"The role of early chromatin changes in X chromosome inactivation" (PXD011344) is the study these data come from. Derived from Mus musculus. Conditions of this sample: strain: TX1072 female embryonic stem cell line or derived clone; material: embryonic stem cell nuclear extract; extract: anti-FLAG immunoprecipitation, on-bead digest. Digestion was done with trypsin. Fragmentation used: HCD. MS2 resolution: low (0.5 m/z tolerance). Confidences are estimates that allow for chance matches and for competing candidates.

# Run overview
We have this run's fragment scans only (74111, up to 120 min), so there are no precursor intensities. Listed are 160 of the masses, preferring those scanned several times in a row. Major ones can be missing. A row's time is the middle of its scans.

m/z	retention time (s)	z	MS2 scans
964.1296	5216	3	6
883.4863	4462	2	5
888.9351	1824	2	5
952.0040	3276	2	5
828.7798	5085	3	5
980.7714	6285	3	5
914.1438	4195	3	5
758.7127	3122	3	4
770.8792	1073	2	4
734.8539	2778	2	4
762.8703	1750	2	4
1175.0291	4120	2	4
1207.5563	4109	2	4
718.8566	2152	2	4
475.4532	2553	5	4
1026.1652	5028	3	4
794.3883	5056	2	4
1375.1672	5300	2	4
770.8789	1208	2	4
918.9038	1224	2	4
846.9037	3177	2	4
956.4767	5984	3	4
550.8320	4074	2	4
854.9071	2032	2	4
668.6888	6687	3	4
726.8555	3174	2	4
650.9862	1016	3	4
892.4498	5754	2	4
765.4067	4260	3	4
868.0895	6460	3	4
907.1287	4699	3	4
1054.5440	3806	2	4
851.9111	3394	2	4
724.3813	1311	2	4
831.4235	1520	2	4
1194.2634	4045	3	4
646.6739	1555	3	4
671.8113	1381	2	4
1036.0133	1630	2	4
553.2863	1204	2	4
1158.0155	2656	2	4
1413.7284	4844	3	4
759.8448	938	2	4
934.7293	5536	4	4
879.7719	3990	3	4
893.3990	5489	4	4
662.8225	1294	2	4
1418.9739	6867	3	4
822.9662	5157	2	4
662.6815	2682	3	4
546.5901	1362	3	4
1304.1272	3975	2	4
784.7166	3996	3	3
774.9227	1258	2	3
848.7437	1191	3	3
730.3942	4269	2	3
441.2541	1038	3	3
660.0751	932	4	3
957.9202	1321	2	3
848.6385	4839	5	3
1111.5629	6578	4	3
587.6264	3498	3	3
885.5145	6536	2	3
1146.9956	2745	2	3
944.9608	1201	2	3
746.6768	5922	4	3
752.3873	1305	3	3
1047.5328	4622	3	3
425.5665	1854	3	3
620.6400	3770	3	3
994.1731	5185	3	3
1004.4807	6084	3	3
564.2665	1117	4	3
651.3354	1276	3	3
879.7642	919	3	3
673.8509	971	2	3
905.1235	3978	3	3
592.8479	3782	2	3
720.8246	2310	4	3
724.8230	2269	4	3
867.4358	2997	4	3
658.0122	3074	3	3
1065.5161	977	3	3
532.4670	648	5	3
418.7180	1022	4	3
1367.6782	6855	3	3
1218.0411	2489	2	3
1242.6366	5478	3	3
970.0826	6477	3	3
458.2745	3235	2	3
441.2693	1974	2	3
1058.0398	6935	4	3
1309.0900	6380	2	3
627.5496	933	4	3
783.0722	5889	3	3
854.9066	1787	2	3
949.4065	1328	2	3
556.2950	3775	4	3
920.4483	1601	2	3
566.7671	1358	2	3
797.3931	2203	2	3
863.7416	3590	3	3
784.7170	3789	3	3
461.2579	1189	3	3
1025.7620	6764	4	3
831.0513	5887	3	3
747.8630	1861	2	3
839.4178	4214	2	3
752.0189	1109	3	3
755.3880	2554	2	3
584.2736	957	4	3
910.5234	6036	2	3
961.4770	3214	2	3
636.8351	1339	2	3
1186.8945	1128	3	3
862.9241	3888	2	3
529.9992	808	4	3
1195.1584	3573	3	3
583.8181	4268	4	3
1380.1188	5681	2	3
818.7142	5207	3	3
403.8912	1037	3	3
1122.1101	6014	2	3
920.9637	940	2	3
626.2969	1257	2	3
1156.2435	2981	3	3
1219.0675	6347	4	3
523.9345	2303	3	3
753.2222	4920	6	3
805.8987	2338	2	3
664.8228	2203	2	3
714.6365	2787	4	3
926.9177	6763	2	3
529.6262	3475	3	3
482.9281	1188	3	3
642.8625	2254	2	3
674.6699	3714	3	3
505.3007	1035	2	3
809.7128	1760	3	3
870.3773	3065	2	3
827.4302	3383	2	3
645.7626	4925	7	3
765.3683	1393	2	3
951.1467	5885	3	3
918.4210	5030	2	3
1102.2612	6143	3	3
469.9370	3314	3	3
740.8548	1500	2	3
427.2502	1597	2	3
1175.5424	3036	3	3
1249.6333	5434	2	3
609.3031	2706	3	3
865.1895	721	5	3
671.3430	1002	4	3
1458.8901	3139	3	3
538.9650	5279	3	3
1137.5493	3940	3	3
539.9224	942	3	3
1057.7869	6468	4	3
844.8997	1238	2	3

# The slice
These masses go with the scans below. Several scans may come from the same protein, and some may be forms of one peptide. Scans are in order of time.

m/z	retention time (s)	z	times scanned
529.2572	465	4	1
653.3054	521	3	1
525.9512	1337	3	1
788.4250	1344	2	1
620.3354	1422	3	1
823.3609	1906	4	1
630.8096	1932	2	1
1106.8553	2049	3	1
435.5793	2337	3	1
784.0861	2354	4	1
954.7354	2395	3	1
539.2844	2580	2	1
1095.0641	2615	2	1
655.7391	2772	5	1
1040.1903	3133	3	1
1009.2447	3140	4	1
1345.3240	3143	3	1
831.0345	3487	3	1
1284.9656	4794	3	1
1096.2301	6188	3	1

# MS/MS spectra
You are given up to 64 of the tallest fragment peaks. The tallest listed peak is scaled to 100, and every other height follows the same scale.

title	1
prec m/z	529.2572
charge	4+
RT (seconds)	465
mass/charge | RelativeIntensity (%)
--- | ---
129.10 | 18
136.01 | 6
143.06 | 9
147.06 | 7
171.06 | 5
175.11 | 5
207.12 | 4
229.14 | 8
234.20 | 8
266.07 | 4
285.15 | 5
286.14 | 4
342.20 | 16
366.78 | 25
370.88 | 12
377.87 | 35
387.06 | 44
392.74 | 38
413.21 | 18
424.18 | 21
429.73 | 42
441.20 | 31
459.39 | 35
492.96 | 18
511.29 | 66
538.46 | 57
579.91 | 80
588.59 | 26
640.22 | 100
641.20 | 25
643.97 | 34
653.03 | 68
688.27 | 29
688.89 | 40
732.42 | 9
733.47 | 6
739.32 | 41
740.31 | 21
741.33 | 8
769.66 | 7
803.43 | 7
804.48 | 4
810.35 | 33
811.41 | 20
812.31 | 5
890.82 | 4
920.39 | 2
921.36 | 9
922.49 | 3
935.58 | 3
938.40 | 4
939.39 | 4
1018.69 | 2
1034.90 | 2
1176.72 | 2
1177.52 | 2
Top hit: RGQVPGHASQGTQAVESSCSK
Confidence: 99%
From: Leucine zipper protein 1 (Luzp1, Q8R4U7)
Marked peaks: 129.10 = a1 or y1-H2O, 147.06 = y1, 234.20 = y2, 342.20 = b3, 366.78 = b7(2+), 413.21 = a4, 424.18 = y4, 441.20 = b4, 459.39 = b14(3+), 511.29 = y5, 538.46 = b11(2+), 579.91 = b12-H2O(2+), 588.59 = b12(2+), 640.22 = y6, 641.20 = y6 iso1, 643.97 = b13-H2O(2+), 653.03 = b13(2+), 688.27 = b14(2+), 732.42 = b7, 739.32 = y7, 740.31 = y7 iso1, 803.43 = b8, 804.48 = b8 iso1, 810.35 = y8, 811.41 = y8 iso1, 920.39 = y9-H2O, 921.36 = y9-NH3, 922.49 = y9-NH3 iso1, 938.40 = y9, 1018.69 = b10, 1176.72 = b12

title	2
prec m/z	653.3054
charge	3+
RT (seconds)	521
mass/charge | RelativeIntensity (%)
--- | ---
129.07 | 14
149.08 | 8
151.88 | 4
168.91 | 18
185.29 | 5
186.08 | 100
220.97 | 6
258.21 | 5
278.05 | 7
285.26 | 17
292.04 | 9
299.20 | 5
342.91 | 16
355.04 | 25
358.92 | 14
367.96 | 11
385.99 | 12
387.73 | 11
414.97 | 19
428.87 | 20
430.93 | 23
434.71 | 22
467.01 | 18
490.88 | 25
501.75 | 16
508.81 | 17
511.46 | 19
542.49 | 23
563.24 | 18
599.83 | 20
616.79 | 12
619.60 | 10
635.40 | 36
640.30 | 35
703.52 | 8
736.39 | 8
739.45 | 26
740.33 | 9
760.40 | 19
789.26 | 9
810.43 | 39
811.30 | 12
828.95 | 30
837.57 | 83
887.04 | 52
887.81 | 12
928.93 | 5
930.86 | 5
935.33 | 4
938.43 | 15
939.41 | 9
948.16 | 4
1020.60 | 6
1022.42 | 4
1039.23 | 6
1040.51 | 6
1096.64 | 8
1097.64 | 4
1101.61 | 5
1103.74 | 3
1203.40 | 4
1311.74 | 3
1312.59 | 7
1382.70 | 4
Relative to scan 1, the neutral mass is about 156.11 Da lighter. Shared peaks include scan 1's y6, y7, y8 and y9. Moved by the same mass: scan 1's b3 to 186.08 (b2 here), b4 to 285.26 (b3 here), b12 to 1020.60 (b11 here).
Top hit: GQVPGHASQGTQAVESSCSK
Confidence: 99%
From: Leucine zipper protein 1 (Luzp1, Q8R4U7)
Marked peaks: 186.08 = b2, 285.26 = b3, 367.96 = b8(2+), 640.30 = y6, 739.45 = y7, 740.33 = y7 iso1, 760.40 = y15(2+), 789.26 = y16(2+), 810.43 = y8, 811.30 = y8 iso1, 837.57 = y17(2+), 887.04 = y18(2+), 938.43 = y9, 939.41 = y9 iso1, 1020.60 = b11, 1022.42 = y10-NH3, 1096.64 = y11, 1097.64 = y11 iso1, 1311.74 = y13, 1382.70 = y14

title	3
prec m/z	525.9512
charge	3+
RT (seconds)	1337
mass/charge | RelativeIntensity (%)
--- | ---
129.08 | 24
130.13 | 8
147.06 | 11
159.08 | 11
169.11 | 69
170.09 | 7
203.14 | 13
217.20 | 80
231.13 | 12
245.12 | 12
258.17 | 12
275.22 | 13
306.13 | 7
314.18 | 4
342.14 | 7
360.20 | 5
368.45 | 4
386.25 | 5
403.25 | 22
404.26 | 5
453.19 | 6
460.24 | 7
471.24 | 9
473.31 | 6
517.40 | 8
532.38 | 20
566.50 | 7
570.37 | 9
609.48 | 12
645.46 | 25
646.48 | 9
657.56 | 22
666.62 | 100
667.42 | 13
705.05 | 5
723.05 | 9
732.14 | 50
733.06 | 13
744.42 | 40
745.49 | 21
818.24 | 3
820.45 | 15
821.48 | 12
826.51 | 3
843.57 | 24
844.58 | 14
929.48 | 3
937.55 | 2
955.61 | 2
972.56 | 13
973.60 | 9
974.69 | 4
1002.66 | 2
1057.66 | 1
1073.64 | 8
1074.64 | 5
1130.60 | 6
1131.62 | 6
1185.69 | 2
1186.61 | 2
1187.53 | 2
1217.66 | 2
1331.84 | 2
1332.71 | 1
Top hit: IMGGSGTEVVLEKQK
Confidence: 99%
From: Leucine zipper protein 1 (Luzp1, Q8R4U7)
Marked peaks: 129.08 = y1-H2O, 147.06 = y1, 217.20 = a2, 245.12 = b2, 258.17 = y2-NH3, 275.22 = y2, 386.25 = y3-NH3, 403.25 = y3, 404.26 = y3 iso1, 532.38 = y4, 609.48 = y11(2+), 645.46 = y5, 646.48 = y5 iso1, 657.56 = y13-H2O(2+), 666.62 = y13(2+), 723.05 = y14-H2O(2+), 732.14 = y14(2+), 744.42 = y6, 745.49 = y6 iso1, 826.51 = y7-NH3, 843.57 = y7, 844.58 = y7 iso1, 955.61 = y8-NH3, 972.56 = y8, 973.60 = y8 iso1, 1073.64 = y9, 1074.64 = y9 iso1, 1130.60 = y10, 1217.66 = y11, 1331.84 = y13, 1332.71 = y13 iso1

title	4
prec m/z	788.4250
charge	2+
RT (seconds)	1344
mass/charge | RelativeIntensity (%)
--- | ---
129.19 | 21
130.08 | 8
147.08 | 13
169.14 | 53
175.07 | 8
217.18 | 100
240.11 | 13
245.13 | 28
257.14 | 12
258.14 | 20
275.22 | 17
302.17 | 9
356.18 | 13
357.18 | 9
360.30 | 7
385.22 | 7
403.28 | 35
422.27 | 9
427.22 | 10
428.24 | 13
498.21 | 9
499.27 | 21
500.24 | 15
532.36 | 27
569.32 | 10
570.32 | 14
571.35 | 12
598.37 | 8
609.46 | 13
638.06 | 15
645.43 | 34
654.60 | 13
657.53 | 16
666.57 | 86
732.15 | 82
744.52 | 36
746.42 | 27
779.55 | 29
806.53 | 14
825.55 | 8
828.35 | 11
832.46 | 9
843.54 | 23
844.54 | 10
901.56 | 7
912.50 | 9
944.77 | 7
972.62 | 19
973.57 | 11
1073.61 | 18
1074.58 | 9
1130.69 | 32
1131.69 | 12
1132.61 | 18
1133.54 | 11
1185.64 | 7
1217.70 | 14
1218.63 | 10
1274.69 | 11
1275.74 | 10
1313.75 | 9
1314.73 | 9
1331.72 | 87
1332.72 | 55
Same neutral mass as scan 3, at another charge and at about the same time. Shared peaks include that scan's y8, y9, y10, y11, y11(2+), y13, y13(2+) and y14(2+).
Top hit: IMGGSGTEVVLEKQK
Confidence: 99%
From: Leucine zipper protein 1 (Luzp1, Q8R4U7)
Marked peaks: 147.08 = y1, 217.18 = a2, 245.13 = b2, 257.14 = y2-H2O, 258.14 = y2-NH3, 275.22 = y2, 302.17 = b3, 385.22 = y3-H2O, 403.28 = y3, 422.27 = y7(2+), 428.24 = b5-H2O, 532.36 = y4, 609.46 = y11(2+), 638.06 = y12(2+), 645.43 = y5, 666.57 = y13(2+), 732.15 = y14(2+), 744.52 = y6, 779.55 = prec-H2O(2+), 825.55 = y7-H2O, 832.46 = b9, 843.54 = y7, 844.54 = y7 iso1, 972.62 = y8, 973.57 = y8 iso1, 1073.61 = y9, 1074.58 = y9 iso1, 1130.69 = y10, 1131.69 = y10 iso1, 1217.70 = y11, 1218.63 = y11 iso1, 1274.69 = y12, 1275.74 = y12 iso1, 1313.75 = y13-H2O, 1331.72 = y13, 1332.72 = y13 iso1

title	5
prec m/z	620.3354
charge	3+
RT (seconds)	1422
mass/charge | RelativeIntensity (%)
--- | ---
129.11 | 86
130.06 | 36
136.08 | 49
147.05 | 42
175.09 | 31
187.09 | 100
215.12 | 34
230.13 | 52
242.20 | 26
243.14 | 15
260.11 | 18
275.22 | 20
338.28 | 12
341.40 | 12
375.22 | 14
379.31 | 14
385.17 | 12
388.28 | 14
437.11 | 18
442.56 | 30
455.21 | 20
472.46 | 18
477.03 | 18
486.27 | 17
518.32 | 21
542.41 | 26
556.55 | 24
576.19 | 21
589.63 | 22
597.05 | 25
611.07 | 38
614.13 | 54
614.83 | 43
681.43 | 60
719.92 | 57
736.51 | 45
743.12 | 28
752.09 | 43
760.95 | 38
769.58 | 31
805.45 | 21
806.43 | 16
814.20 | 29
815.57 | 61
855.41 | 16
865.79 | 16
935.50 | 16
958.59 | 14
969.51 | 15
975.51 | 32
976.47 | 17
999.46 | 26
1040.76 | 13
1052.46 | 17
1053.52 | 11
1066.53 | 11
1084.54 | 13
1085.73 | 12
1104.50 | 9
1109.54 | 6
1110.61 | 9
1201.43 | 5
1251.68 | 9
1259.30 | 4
Top hit: TQIKHFESLEEELKK
Confidence: 99%
From: Leucine zipper protein 1 (Luzp1, Q8R4U7)
Marked peaks: 129.11 = y1-H2O, 147.05 = y1, 230.13 = b2, 275.22 = y2, 388.28 = y3, 486.27 = b8(2+), 736.51 = b12(2+), 815.57 = y13(2+), 975.51 = y8, 976.47 = y8 iso1, 1066.53 = b9-H2O, 1084.54 = b9, 1104.50 = y9, 1251.68 = y10

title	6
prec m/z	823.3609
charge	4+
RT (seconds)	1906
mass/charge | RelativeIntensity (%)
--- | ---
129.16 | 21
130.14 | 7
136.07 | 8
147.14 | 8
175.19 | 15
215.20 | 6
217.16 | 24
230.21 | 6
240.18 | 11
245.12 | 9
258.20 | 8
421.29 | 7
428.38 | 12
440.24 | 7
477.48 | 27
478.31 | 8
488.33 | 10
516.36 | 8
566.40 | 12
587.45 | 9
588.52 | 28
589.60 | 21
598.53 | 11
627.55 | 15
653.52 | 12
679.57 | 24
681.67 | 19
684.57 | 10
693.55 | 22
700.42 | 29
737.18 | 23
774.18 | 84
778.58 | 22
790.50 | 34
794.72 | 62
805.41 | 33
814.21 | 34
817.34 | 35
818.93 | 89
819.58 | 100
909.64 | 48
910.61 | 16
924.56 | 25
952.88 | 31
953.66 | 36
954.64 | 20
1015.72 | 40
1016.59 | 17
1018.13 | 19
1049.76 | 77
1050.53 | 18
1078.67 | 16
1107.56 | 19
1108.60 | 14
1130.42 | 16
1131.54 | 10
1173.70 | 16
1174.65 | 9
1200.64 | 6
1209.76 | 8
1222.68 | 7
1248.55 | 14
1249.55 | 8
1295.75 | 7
Top hit: DRMGGAITAASCN(deam)HSSSMEEGEDSTFVTSRR
Confidence: 60%
Also possible: DRMGGAITAASCNHSSSMEEGEDSTFVTSRR isolated at M+1 (30%)
From: Leucine zipper protein 1 (Luzp1, Q8R4U7)
Marked peaks, taking the likeliest candidate: 175.19 = y1, 477.48 = y8(2+), 516.36 = b11(2+), 681.67 = y18(3+), 737.18 = b15(2+), 818.93 = prec-H2O(4+), 909.64 = y16(2+), 952.88 = y17(2+), 953.66 = y8, 1130.42 = y20(2+), 1200.64 = y22-H2O(2+), 1209.76 = y22(2+), 1295.75 = y24(2+)

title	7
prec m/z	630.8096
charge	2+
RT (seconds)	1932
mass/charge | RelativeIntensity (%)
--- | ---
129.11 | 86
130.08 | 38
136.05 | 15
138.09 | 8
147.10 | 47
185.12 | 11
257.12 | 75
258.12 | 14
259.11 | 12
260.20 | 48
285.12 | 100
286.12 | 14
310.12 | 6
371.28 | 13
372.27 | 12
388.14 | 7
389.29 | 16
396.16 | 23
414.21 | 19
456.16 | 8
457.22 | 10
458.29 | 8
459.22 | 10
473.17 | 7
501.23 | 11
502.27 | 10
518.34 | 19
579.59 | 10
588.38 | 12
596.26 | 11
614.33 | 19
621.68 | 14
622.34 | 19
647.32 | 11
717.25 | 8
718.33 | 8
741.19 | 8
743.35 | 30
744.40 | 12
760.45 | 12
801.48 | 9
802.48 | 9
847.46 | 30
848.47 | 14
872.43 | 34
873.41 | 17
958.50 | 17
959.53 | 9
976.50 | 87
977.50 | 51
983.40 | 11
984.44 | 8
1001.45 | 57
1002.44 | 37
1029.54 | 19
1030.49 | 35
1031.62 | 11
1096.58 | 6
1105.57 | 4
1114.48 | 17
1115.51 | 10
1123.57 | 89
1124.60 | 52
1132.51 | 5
Top hit: HFESLEEELK
Confidence: 99%
From: Leucine zipper protein 1 (Luzp1, Q8R4U7)
Marked peaks: 129.11 = y1-H2O, 147.10 = y1, 257.12 = a2, 260.20 = y2, 285.12 = b2, 371.28 = y3-H2O, 389.29 = y3, 396.16 = b3-H2O, 414.21 = b3, 473.17 = a4, 501.23 = b4, 518.34 = y4, 596.26 = b5-H2O, 614.33 = b5, 621.68 = prec-H2O(2+), 647.32 = y5, 743.35 = b6, 744.40 = b6 iso1, 760.45 = y6, 847.46 = y7, 848.47 = y7 iso1, 872.43 = b7, 873.41 = b7 iso1, 958.50 = y8-H2O, 959.53 = y8-H2O iso1, 976.50 = y8, 977.50 = y8 iso1, 983.40 = b8-H2O, 984.44 = b8-H2O iso1, 1001.45 = b8, 1002.44 = b8 iso1, 1096.58 = b9-H2O, 1105.57 = y9-H2O, 1114.48 = b9, 1115.51 = b9 iso1, 1123.57 = y9, 1124.60 = y9 iso1

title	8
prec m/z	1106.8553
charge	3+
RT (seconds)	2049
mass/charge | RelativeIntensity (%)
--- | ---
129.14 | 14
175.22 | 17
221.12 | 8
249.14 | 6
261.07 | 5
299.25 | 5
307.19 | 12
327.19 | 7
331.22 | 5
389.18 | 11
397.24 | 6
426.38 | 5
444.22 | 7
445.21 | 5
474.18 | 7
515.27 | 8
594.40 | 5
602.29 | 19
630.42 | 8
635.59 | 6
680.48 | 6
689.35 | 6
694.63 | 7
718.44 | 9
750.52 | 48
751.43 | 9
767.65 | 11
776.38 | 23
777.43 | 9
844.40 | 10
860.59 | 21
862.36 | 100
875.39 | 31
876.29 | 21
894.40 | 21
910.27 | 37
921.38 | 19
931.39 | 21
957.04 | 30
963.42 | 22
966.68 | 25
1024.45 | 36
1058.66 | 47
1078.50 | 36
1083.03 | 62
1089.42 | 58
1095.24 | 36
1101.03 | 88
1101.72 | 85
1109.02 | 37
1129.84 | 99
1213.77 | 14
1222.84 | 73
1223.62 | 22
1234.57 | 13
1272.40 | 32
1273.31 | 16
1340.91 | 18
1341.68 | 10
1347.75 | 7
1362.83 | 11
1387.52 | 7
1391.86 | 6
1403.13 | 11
Top hit: TFSDSTHVSVPNDIVGKGDKTSDLSSEAHCGK
Confidence: 98%
From: Leucine zipper protein 1 (Luzp1, Q8R4U7)
Marked peaks: 129.14 = y1-H2O, 221.12 = a2, 249.14 = b2, 307.19 = y3, 444.22 = y4, 515.27 = y5, 694.63 = b13(2+), 776.38 = b7, 777.43 = b7 iso1, 860.59 = y17(2+), 875.39 = b8, 876.29 = b8 iso1, 894.40 = y26(3+), 910.27 = y18(2+), 921.38 = b18(2+), 931.39 = y9, 957.04 = y28(3+), 966.68 = y19(2+), 1024.45 = y20(2+) or y30(3+), 1101.03 = prec-H2O(3+), 1129.84 = y22(2+), 1213.77 = y24-H2O(2+), 1222.84 = y24(2+), 1234.57 = y12, 1272.40 = y25(2+) or b12, 1340.91 = y26(2+), 1362.83 = y13, 1387.52 = b13, 1403.13 = b27(2+)

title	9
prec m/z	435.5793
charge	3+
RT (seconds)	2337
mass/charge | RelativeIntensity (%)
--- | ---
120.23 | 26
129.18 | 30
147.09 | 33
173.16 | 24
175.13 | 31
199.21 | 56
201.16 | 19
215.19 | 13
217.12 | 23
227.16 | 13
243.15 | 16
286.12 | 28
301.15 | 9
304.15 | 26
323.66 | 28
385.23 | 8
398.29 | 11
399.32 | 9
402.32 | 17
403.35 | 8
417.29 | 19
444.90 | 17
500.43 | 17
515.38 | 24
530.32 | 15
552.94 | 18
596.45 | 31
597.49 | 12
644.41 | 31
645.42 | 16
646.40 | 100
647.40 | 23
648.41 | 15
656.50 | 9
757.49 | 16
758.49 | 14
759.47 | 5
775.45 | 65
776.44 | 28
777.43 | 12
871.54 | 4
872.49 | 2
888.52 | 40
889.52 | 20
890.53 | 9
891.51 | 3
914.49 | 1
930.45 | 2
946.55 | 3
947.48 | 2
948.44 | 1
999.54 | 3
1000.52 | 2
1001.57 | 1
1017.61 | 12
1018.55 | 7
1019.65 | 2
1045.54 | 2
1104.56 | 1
Top hit: ISSELEMLRVK
Confidence: 99%
From: Leucine zipper protein 1 (Luzp1, Q8R4U7)
Marked peaks: 129.18 = y1-H2O, 147.09 = y1, 173.16 = a2, 201.16 = b2, 323.66 = y5(2+), 385.23 = y3-NH3, 402.32 = y3, 417.29 = b4, 444.90 = y7(2+), 500.43 = y8-H2O(2+), 515.38 = y4, 530.32 = b5 or b9(2+), 552.94 = y9(2+), 596.45 = y10(2+), 646.40 = y5, 647.40 = y5 iso1, 757.49 = y6-H2O, 775.45 = y6, 776.44 = y6 iso1, 871.54 = y7-NH3, 872.49 = y7-NH3 iso1, 888.52 = y7, 889.52 = y7 iso1, 999.54 = y8-H2O, 1017.61 = y8, 1018.55 = y8 iso1, 1104.56 = y9

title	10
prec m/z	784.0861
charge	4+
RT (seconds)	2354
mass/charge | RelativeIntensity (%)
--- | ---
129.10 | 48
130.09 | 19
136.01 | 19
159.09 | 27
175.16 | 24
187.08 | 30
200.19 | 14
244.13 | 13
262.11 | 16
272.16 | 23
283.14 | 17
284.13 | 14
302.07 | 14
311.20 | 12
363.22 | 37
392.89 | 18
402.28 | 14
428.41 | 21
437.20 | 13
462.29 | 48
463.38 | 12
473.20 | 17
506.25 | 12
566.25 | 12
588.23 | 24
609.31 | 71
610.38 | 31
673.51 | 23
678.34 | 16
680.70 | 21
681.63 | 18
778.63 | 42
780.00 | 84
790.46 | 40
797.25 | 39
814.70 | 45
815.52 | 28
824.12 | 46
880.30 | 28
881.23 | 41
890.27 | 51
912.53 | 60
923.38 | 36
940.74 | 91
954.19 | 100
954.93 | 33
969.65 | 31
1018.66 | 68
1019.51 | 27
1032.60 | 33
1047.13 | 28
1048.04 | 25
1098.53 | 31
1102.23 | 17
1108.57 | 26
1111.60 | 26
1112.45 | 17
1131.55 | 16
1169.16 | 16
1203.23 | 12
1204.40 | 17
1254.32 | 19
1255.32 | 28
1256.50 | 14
Top hit: DRMGGAITAASCNHSSSMEEGEDSTFVTSR
Confidence: 99%
From: Leucine zipper protein 1 (Luzp1, Q8R4U7)
Marked peaks: 175.16 = y1, 244.13 = a2 or y2-H2O, 262.11 = y2, 272.16 = b2, 363.22 = y3, 437.20 = b9(2+), 462.29 = y4, 463.38 = y4 iso1, 588.23 = b6, 609.31 = y5, 610.38 = y5 iso1, 797.25 = y7, 824.12 = b17(2+), 912.53 = y8, 954.19 = b19(2+), 954.93 = y28(3+), 1018.66 = b20(2+), 1047.13 = b21(2+), 1098.53 = y10, 1111.60 = b22(2+), 1169.16 = b23(2+)

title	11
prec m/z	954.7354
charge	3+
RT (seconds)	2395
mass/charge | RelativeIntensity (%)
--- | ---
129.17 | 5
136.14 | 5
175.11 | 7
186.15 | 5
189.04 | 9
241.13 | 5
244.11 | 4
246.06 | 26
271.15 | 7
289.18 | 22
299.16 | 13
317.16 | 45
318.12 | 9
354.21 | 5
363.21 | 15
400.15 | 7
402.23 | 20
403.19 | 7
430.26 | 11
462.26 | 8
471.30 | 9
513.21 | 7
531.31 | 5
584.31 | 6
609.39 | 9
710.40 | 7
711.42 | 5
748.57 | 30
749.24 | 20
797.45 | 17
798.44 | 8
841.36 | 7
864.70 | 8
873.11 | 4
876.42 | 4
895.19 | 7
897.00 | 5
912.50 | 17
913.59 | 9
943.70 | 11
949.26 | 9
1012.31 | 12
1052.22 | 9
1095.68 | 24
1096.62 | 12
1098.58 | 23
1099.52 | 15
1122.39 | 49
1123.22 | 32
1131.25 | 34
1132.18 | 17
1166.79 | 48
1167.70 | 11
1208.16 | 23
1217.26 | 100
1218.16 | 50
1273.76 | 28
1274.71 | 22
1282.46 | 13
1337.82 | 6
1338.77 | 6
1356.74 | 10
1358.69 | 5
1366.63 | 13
Compared with scan 10, the neutral mass is about 271.13 Da lighter. The peaks in common include scan 10's y1, y3, y4, y5, y7, y8 and y10. Shifted by that mass: scan 10's b6 to 317.16 (b4 here).
Top hit: MGGAITAASCNHSSSMEEGEDSTFVTSR
Confidence: 99%
From: Leucine zipper protein 1 (Luzp1, Q8R4U7)
Marked peaks: 175.11 = y1, 189.04 = b2, 244.11 = y2-H2O, 246.06 = b3, 289.18 = a4, 299.16 = b4-H2O, 317.16 = b4, 363.21 = y3, 402.23 = a5, 430.26 = b5, 462.26 = y4, 513.21 = b6-H2O, 531.31 = b6, 584.31 = b7-H2O, 609.39 = y5, 710.40 = y6, 797.45 = y7, 798.44 = y7 iso1, 873.11 = y25(3+), 912.50 = y8, 913.59 = y8 iso1, 943.70 = y17(2+), 1052.22 = y19(2+), 1095.68 = y20(2+), 1098.58 = y10, 1099.52 = y10 iso1, 1131.25 = y21(2+), 1166.79 = y22(2+), 1208.16 = y23-H2O(2+), 1217.26 = y23(2+), 1273.76 = y24(2+), 1337.82 = y26(2+), 1356.74 = y12

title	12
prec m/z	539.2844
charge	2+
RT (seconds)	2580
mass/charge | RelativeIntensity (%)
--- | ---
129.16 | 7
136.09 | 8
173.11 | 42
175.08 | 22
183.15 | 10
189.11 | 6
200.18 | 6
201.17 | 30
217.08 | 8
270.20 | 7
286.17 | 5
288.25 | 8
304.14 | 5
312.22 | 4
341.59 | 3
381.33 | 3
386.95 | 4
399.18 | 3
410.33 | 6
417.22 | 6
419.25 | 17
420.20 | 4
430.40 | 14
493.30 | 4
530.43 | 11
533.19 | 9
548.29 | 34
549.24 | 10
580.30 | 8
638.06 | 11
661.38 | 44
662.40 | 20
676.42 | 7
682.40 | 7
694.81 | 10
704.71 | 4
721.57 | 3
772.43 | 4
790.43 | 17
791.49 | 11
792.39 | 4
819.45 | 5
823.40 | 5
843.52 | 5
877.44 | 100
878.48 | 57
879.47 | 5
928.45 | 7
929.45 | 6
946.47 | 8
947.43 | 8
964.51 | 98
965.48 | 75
Against scan 9, the neutral mass is about 227.16 Da lighter. Recurring here: scan 9's b2 and b4. Shifted by that mass: scan 9's y3 to 175.08 (y1 here), y5 to 419.25 (y3 here), y6 to 548.29 (y4 here), y7 to 661.38 (y5 here), y9 to 877.44 (y7 here).
Top hit: ISSELEMLR
Confidence: 99%
From: Leucine zipper protein 1 (Luzp1, Q8R4U7)
Marked peaks: 173.11 = a2, 175.08 = y1, 183.15 = b2-H2O, 201.17 = b2, 288.25 = y2 or b3, 399.18 = b4-H2O, 417.22 = b4, 419.25 = y3, 420.20 = y3 iso1, 430.40 = y7-H2O(2+), 548.29 = y4, 549.24 = y4 iso1, 661.38 = y5, 662.40 = y5 iso1, 790.43 = y6 or b7, 877.44 = y7, 878.48 = y7 iso1, 946.47 = y8-H2O, 964.51 = y8, 965.48 = y8 iso1

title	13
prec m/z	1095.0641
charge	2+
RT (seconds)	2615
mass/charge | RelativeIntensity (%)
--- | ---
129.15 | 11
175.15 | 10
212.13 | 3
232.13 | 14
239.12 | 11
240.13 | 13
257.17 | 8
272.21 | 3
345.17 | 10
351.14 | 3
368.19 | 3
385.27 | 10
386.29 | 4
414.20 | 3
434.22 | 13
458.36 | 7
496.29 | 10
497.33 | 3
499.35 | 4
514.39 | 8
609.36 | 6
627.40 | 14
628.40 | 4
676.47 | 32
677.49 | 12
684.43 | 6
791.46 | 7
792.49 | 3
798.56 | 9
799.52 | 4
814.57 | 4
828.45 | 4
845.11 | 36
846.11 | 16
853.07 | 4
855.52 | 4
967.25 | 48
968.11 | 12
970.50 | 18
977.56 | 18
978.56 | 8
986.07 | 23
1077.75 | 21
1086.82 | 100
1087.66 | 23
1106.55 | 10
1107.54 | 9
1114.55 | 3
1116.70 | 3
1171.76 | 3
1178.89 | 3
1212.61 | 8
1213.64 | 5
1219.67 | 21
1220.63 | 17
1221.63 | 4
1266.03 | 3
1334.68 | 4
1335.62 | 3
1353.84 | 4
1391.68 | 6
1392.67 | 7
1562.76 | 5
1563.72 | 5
Top hit: KQKELGNGDIEGEDAFLLGR
Confidence: 99%
From: Leucine zipper protein 1 (Luzp1, Q8R4U7)
Marked peaks: 175.15 = y1, 232.13 = y2, 239.12 = b2-H2O, 240.13 = b2-NH3, 257.17 = b2, 345.17 = y3, 368.19 = b3-NH3, 385.27 = b3, 458.36 = y4, 496.29 = b4-H2O, 514.39 = b4, 609.36 = b5-H2O, 627.40 = b5, 628.40 = b5 iso1, 676.47 = y6, 677.49 = y6 iso1, 684.43 = b6, 791.46 = y7, 792.49 = y7 iso1, 798.56 = b7, 799.52 = b7 iso1, 855.52 = b8, 967.25 = y18(2+), 970.50 = b9, 977.56 = y9, 978.56 = y9 iso1, 1106.55 = y10, 1212.61 = b11, 1213.64 = b11 iso1, 1219.67 = y11, 1220.63 = y11 iso1, 1334.68 = y12, 1335.62 = y12 iso1, 1391.68 = y13, 1562.76 = y15, 1563.72 = y15 iso1

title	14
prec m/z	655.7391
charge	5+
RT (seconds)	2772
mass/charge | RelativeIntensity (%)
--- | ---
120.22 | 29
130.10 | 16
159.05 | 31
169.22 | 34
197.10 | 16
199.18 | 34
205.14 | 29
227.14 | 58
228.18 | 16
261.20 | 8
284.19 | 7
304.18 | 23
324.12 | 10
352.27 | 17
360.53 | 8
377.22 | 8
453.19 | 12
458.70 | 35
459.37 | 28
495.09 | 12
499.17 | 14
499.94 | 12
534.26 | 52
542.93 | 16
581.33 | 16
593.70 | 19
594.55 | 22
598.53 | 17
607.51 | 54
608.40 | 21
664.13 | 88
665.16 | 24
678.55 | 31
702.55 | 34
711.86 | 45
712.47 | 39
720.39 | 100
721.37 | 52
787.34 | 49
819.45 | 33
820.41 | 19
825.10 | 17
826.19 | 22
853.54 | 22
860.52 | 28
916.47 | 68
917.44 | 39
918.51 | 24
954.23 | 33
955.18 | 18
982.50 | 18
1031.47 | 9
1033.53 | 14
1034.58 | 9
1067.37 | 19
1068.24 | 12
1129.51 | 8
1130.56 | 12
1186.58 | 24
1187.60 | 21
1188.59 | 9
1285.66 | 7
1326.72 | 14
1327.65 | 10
Top hit: RIHNPLEHSELPGKQGLPEPEPVWTEER
Confidence: 99%
From: Leucine zipper protein 1 (Luzp1, Q8R4U7)
Marked peaks: 159.05 = imm. W, 261.20 = b4(2+), 304.18 = y2, 360.53 = y5(2+), 458.70 = y7(2+), 534.26 = y4, 542.93 = b9(2+), 607.51 = b10(2+), 664.13 = b11(2+), 711.86 = b19(3+), 712.47 = b12(2+), 720.39 = y5, 721.37 = y5 iso1, 787.34 = b21(3+), 819.45 = y6, 820.41 = y6 iso1, 825.10 = y14-H2O(2+), 860.52 = b7, 916.47 = y7, 917.44 = y7 iso1, 954.23 = b17(2+), 1031.47 = y18(2+), 1067.37 = b19(2+), 1130.56 = y20-H2O(2+), 1326.72 = b11, 1327.65 = b11 iso1

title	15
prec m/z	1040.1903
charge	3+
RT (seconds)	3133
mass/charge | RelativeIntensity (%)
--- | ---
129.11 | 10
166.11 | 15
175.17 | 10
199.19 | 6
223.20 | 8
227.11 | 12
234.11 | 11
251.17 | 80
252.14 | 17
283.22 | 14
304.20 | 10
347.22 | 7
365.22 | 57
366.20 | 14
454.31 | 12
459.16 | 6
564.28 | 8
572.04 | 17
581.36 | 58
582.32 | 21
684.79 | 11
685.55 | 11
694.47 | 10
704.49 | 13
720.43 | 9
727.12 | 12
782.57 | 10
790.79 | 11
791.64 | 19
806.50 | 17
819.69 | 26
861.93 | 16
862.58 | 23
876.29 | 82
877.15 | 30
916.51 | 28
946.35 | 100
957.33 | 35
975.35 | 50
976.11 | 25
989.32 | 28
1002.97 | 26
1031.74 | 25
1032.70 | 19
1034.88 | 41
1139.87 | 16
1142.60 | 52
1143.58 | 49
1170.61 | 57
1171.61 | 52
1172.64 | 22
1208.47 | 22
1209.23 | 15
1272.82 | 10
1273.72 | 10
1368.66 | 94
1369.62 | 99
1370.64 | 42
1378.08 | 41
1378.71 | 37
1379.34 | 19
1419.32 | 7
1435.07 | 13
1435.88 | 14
Against scan 14, this peptide measures about 156.11 Da lighter. The peaks in common include that scan's y2, y5, y7, y7(2+) and y18(2+). Shifted by that mass, divided by the ion's charge: scan 14's b7 to 704.49 (b6 here), b11 to 1170.61 (b10 here), b17(2+) to 876.29 (b16(2+) here), b19(2+) to 989.32 (b18(2+) here).
Top hit: IHNPLEHSELPGKQGLPEPEPVWTEER
Confidence: 99%
From: Leucine zipper protein 1 (Luzp1, Q8R4U7)
Marked peaks: 175.17 = y1, 223.20 = a2, 251.17 = b2, 304.20 = y2, 347.22 = b3-H2O, 365.22 = b3, 366.20 = b3 iso1, 459.16 = y7(2+), 572.04 = y9(2+), 684.79 = y11(2+), 704.49 = b6, 720.43 = y5, 727.12 = b13(2+), 790.79 = b14(2+), 819.69 = b15(2+), 862.58 = b23(3+), 876.29 = b16(2+), 916.51 = y7, 975.35 = y17(2+), 989.32 = b18(2+), 1031.74 = y18(2+), 1139.87 = y20(2+), 1142.60 = y9, 1170.61 = b10, 1171.61 = b10 iso1, 1208.47 = y21(2+), 1272.82 = y22(2+), 1368.66 = y11, 1369.62 = y11 iso1, 1378.08 = y24(2+), 1435.07 = y25(2+)

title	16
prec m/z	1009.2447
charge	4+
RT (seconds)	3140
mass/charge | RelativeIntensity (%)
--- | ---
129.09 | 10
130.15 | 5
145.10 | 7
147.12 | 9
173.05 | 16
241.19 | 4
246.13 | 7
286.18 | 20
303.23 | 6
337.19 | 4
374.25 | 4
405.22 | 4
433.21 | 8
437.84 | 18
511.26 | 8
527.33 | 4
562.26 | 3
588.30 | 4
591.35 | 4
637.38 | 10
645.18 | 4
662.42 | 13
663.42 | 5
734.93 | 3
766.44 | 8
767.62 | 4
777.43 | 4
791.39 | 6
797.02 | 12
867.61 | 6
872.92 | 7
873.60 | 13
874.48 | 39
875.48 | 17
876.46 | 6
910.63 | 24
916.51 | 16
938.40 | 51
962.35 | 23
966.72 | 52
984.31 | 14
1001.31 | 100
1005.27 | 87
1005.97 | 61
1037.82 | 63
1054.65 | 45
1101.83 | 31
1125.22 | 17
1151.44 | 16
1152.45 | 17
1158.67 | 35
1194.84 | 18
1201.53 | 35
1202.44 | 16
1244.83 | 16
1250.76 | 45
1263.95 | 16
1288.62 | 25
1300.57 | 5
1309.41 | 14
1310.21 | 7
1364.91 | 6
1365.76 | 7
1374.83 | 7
Top hit: TALFENDKNAAIENDSVKPTRPSSNAIEFPDANCAGVK
Confidence: 99%
From: Leucine zipper protein 1 (Luzp1, Q8R4U7)
Marked peaks: 129.09 = y1-H2O, 145.10 = a2, 147.12 = y1, 173.05 = b2, 246.13 = y2, 286.18 = b3, 303.23 = y3, 374.25 = y4, 405.22 = a4, 433.21 = b4, 437.84 = y9(2+), 511.26 = y10(2+), 562.26 = b5, 588.30 = b11(2+), 591.35 = y6, 662.42 = y7, 663.42 = y7 iso1, 777.43 = y8, 791.39 = b7, 797.02 = y23(3+), 874.48 = y9, 875.48 = y9 iso1, 916.51 = y26(3+), 938.40 = y18(2+), 962.35 = b27(3+), 1001.31 = y29(3+), 1037.82 = y20(2+), 1054.65 = b29(3+), 1101.83 = y21(2+), 1125.22 = b31(3+), 1151.44 = y22(2+), 1194.84 = y23(2+), 1201.53 = y34(3+), 1263.95 = b36(3+), 1288.62 = b12, 1309.41 = y25(2+)

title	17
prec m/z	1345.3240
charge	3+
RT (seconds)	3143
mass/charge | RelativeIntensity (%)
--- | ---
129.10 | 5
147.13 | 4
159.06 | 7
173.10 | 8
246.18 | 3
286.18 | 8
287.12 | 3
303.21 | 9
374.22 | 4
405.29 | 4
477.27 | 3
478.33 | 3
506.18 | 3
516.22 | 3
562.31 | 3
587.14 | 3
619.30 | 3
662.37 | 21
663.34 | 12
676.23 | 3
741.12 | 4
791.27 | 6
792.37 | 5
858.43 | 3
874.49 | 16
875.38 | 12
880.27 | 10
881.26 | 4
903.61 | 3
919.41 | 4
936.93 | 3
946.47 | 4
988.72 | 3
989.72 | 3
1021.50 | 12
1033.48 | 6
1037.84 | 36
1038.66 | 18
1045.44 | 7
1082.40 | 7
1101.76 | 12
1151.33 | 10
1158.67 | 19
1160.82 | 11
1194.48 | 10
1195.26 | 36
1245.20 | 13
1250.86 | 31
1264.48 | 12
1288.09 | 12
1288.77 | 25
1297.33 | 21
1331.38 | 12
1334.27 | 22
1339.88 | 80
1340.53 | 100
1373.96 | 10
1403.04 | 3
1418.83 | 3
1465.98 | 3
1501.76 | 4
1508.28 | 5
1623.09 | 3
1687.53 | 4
Same neutral mass as scan 16, in a different charge state and at about the same time. Recurring here: scan 16's y3, y4, y7, y9, y20(2+), y21(2+), y22(2+) and y23(2+).
Top hit: TALFENDKNAAIENDSVKPTRPSSNAIEFPDANCAGVK
Confidence: 99%
From: Leucine zipper protein 1 (Luzp1, Q8R4U7)
Marked peaks: 129.10 = y1-H2O, 147.13 = y1, 173.10 = b2, 246.18 = y2, 286.18 = b3, 303.21 = y3, 374.22 = y4, 405.29 = a4, 477.27 = y5, 562.31 = b5, 662.37 = y7, 663.34 = y7 iso1, 676.23 = b6, 791.27 = b7, 874.49 = y9, 919.41 = b8, 1021.50 = y10, 1033.48 = b9, 1037.84 = y20(2+), 1101.76 = y21(2+), 1151.33 = y22(2+), 1194.48 = y23(2+), 1288.09 = y36(3+), 1288.77 = b12, 1373.96 = y26(2+), 1465.98 = y28(2+)

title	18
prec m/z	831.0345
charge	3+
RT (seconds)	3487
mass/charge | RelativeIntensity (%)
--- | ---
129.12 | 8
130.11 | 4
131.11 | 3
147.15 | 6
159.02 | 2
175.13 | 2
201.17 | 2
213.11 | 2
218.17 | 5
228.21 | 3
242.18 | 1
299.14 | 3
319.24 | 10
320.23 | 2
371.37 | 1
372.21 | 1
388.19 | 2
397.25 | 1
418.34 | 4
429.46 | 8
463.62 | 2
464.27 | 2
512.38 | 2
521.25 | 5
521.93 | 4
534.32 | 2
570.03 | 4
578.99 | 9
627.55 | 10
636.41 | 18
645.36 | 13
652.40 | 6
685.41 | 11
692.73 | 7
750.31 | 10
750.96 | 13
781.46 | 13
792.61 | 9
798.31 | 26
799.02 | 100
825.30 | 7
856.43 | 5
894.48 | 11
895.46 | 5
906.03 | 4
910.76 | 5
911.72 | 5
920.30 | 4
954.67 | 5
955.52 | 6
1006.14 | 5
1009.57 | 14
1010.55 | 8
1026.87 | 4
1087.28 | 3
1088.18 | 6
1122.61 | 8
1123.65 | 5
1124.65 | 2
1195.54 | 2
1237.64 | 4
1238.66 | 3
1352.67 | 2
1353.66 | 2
Top hit: SSGREKPDS(ph)DDDLDIESFVTAK
Confidence: 95%
From: Leucine zipper protein 1 (Luzp1, Q8R4U7)
Marked peaks: 129.12 = y1-H2O, 175.13 = b2, 218.17 = y2, 319.24 = y3, 388.19 = b4, 418.34 = y4, 429.46 = b8(2+), 463.62 = b9-H3PO4(2+), 521.25 = b10-H3PO4(2+), 578.99 = b11-H3PO4(2+), 636.41 = b12-H3PO4(2+), 645.36 = b6, 652.40 = y6, 685.41 = b12(2+), 750.31 = b14-H3PO4(2+), 781.46 = y7, 798.31 = prec-H3PO4(3+), 894.48 = y8, 895.46 = y8 iso1, 1009.57 = y9, 1010.55 = y9 iso1, 1087.28 = b19(2+), 1122.61 = y10, 1123.65 = y10 iso1, 1237.64 = y11, 1238.66 = y11 iso1, 1352.67 = y12

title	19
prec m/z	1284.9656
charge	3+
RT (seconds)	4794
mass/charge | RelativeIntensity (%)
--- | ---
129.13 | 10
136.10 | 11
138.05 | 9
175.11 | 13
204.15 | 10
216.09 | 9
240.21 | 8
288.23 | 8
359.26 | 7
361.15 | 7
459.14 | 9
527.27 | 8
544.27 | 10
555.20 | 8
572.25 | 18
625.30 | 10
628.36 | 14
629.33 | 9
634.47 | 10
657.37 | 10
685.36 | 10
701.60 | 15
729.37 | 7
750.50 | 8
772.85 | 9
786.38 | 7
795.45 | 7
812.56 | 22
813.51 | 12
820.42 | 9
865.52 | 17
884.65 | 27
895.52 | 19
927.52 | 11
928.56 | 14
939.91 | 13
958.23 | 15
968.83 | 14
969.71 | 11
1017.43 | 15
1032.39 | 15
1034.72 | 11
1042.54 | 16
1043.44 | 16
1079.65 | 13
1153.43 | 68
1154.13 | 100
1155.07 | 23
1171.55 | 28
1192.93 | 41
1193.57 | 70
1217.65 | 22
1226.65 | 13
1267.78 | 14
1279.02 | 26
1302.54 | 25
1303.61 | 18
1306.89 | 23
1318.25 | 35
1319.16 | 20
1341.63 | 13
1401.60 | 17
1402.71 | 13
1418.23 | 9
Top hit: SQENILQGFSLPNKEGVDQPVAVVMEDSSQHEALR isolated at M+1
Confidence: 70%
Also possible: SQENILQGFSLPNKEGVDQ(deam)PVAVVMEDSSQHEALR (10%); SQENILQGFSLPN(deam)KEGVDQPVAVVMEDSSQHEALR (5%)
From: Leucine zipper protein 1 (Luzp1, Q8R4U7)
Marked peaks, taking the likeliest candidate: 175.11 = y1, 216.09 = b2, 288.23 = y2, 359.26 = y3, 459.14 = b4, 544.27 = a5, 555.20 = b5-NH3, 572.25 = b5, 625.30 = y5, 657.37 = a6, 685.36 = b6, 701.60 = y12(2+), 786.38 = y14(2+), 795.45 = b7-H2O, 884.65 = y16(2+), 927.52 = y8, 1017.43 = b9, 1042.54 = y9, 1043.44 = b19(2+), 1153.43 = y10-H2O, 1171.55 = y10, 1217.65 = b11, 1302.54 = y11, 1303.61 = y11 iso1, 1318.25 = y24(2+), 1341.63 = b25(2+), 1401.60 = y12, 1402.71 = y12 iso1, 1418.23 = y26(2+)

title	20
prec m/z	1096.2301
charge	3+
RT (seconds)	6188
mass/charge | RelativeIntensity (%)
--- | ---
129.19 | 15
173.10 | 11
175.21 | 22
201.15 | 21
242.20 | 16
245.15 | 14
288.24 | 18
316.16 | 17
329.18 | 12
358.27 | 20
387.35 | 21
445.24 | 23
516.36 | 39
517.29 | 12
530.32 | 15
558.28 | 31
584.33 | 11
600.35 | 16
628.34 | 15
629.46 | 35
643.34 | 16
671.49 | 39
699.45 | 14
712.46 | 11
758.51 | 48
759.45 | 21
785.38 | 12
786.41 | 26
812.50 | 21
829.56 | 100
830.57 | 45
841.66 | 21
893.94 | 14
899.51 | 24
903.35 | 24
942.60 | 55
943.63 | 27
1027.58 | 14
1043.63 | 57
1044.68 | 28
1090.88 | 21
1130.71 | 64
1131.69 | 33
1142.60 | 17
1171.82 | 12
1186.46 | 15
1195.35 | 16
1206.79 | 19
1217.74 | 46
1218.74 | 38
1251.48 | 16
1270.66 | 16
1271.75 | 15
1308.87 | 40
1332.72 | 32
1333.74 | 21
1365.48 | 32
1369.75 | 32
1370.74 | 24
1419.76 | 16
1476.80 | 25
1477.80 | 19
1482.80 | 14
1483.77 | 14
Top hit: AEDELLDLQDKVIQAEGSDSSTLAEIEVLR
Confidence: 90%
From: Leucine zipper protein 1 (Luzp1, Q8R4U7)
Marked peaks: 173.10 = a2, 175.21 = y1, 201.15 = b2, 288.24 = y2, 316.16 = b3, 387.35 = y3, 445.24 = b4, 516.36 = y4, 517.29 = y4 iso1, 530.32 = a5, 558.28 = b5, 629.46 = y5, 671.49 = b6, 758.51 = y6, 759.45 = y6 iso1, 786.41 = b7, 812.50 = y7-NH3, 829.56 = y7, 830.57 = y7 iso1, 841.66 = b15(2+), 899.51 = b8, 903.35 = y17(2+), 942.60 = y8, 943.63 = y8 iso1, 1027.58 = b9, 1043.63 = y9, 1044.68 = y9 iso1, 1130.71 = y10, 1131.69 = y10 iso1, 1142.60 = b10, 1217.74 = y11, 1218.74 = y11 iso1, 1251.48 = y23(2+), 1270.66 = b11, 1271.75 = b11 iso1, 1308.87 = y24(2+), 1332.72 = y12, 1333.74 = y12 iso1, 1365.48 = y25(2+), 1369.75 = b12, 1370.74 = b12 iso1, 1419.76 = y13, 1476.80 = y14, 1477.80 = y14 iso1, 1482.80 = b13, 1483.77 = b13 iso1

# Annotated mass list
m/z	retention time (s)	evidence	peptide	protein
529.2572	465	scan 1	RGQVPGHASQGTQAVESSCSK	Luzp1
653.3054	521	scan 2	GQVPGHASQGTQAVESSCSK	Luzp1
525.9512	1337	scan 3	IMGGSGTEVVLEKQK	Luzp1
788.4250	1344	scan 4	IMGGSGTEVVLEKQK	Luzp1
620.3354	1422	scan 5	TQIKHFESLEEELKK	Luzp1
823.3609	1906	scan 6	DRMGGAITAASCN(deam)HSSSMEEGEDSTFVTSRR (modification uncertain)	Luzp1
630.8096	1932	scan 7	HFESLEEELK	Luzp1
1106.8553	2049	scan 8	TFSDSTHVSVPNDIVGKGDKTSDLSSEAHCGK	Luzp1
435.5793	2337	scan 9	ISSELEMLRVK	Luzp1
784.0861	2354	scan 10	DRMGGAITAASCNHSSSMEEGEDSTFVTSR	Luzp1
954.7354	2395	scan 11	MGGAITAASCNHSSSMEEGEDSTFVTSR	Luzp1
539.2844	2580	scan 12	ISSELEMLR	Luzp1
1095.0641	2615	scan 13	KQKELGNGDIEGEDAFLLGR	Luzp1
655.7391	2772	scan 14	RIHNPLEHSELPGKQGLPEPEPVWTEER	Luzp1
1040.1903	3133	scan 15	IHNPLEHSELPGKQGLPEPEPVWTEER	Luzp1
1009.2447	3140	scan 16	TALFENDKNAAIENDSVKPTRPSSNAIEFPDANCAGVK	Luzp1
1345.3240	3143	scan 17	TALFENDKNAAIENDSVKPTRPSSNAIEFPDANCAGVK	Luzp1
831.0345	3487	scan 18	SSGREKPDS(ph)DDDLDIESFVTAK	Luzp1
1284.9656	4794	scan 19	SQENILQGFSLPNKEGVDQPVAVVMEDSSQHEALR isolated at M+1 (modification uncertain)	Luzp1
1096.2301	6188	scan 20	AEDELLDLQDKVIQAEGSDSSTLAEIEVLR	Luzp1

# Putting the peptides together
- Scans 1, 2, 3, 4, 5, 6, 7, 8, 9, 10, 11, 12, 13, 14, 15, 16, 17, 18, 19 and 20: 18 peptides of Leucine zipper protein 1 (Luzp1, Q8R4U7). These scans cover residues 40-69, 151-161, 301-315, 350-369, 511-563, 612-646, 652-673, 703-740, 769-783 and 1000-1057 of its 1068 residues.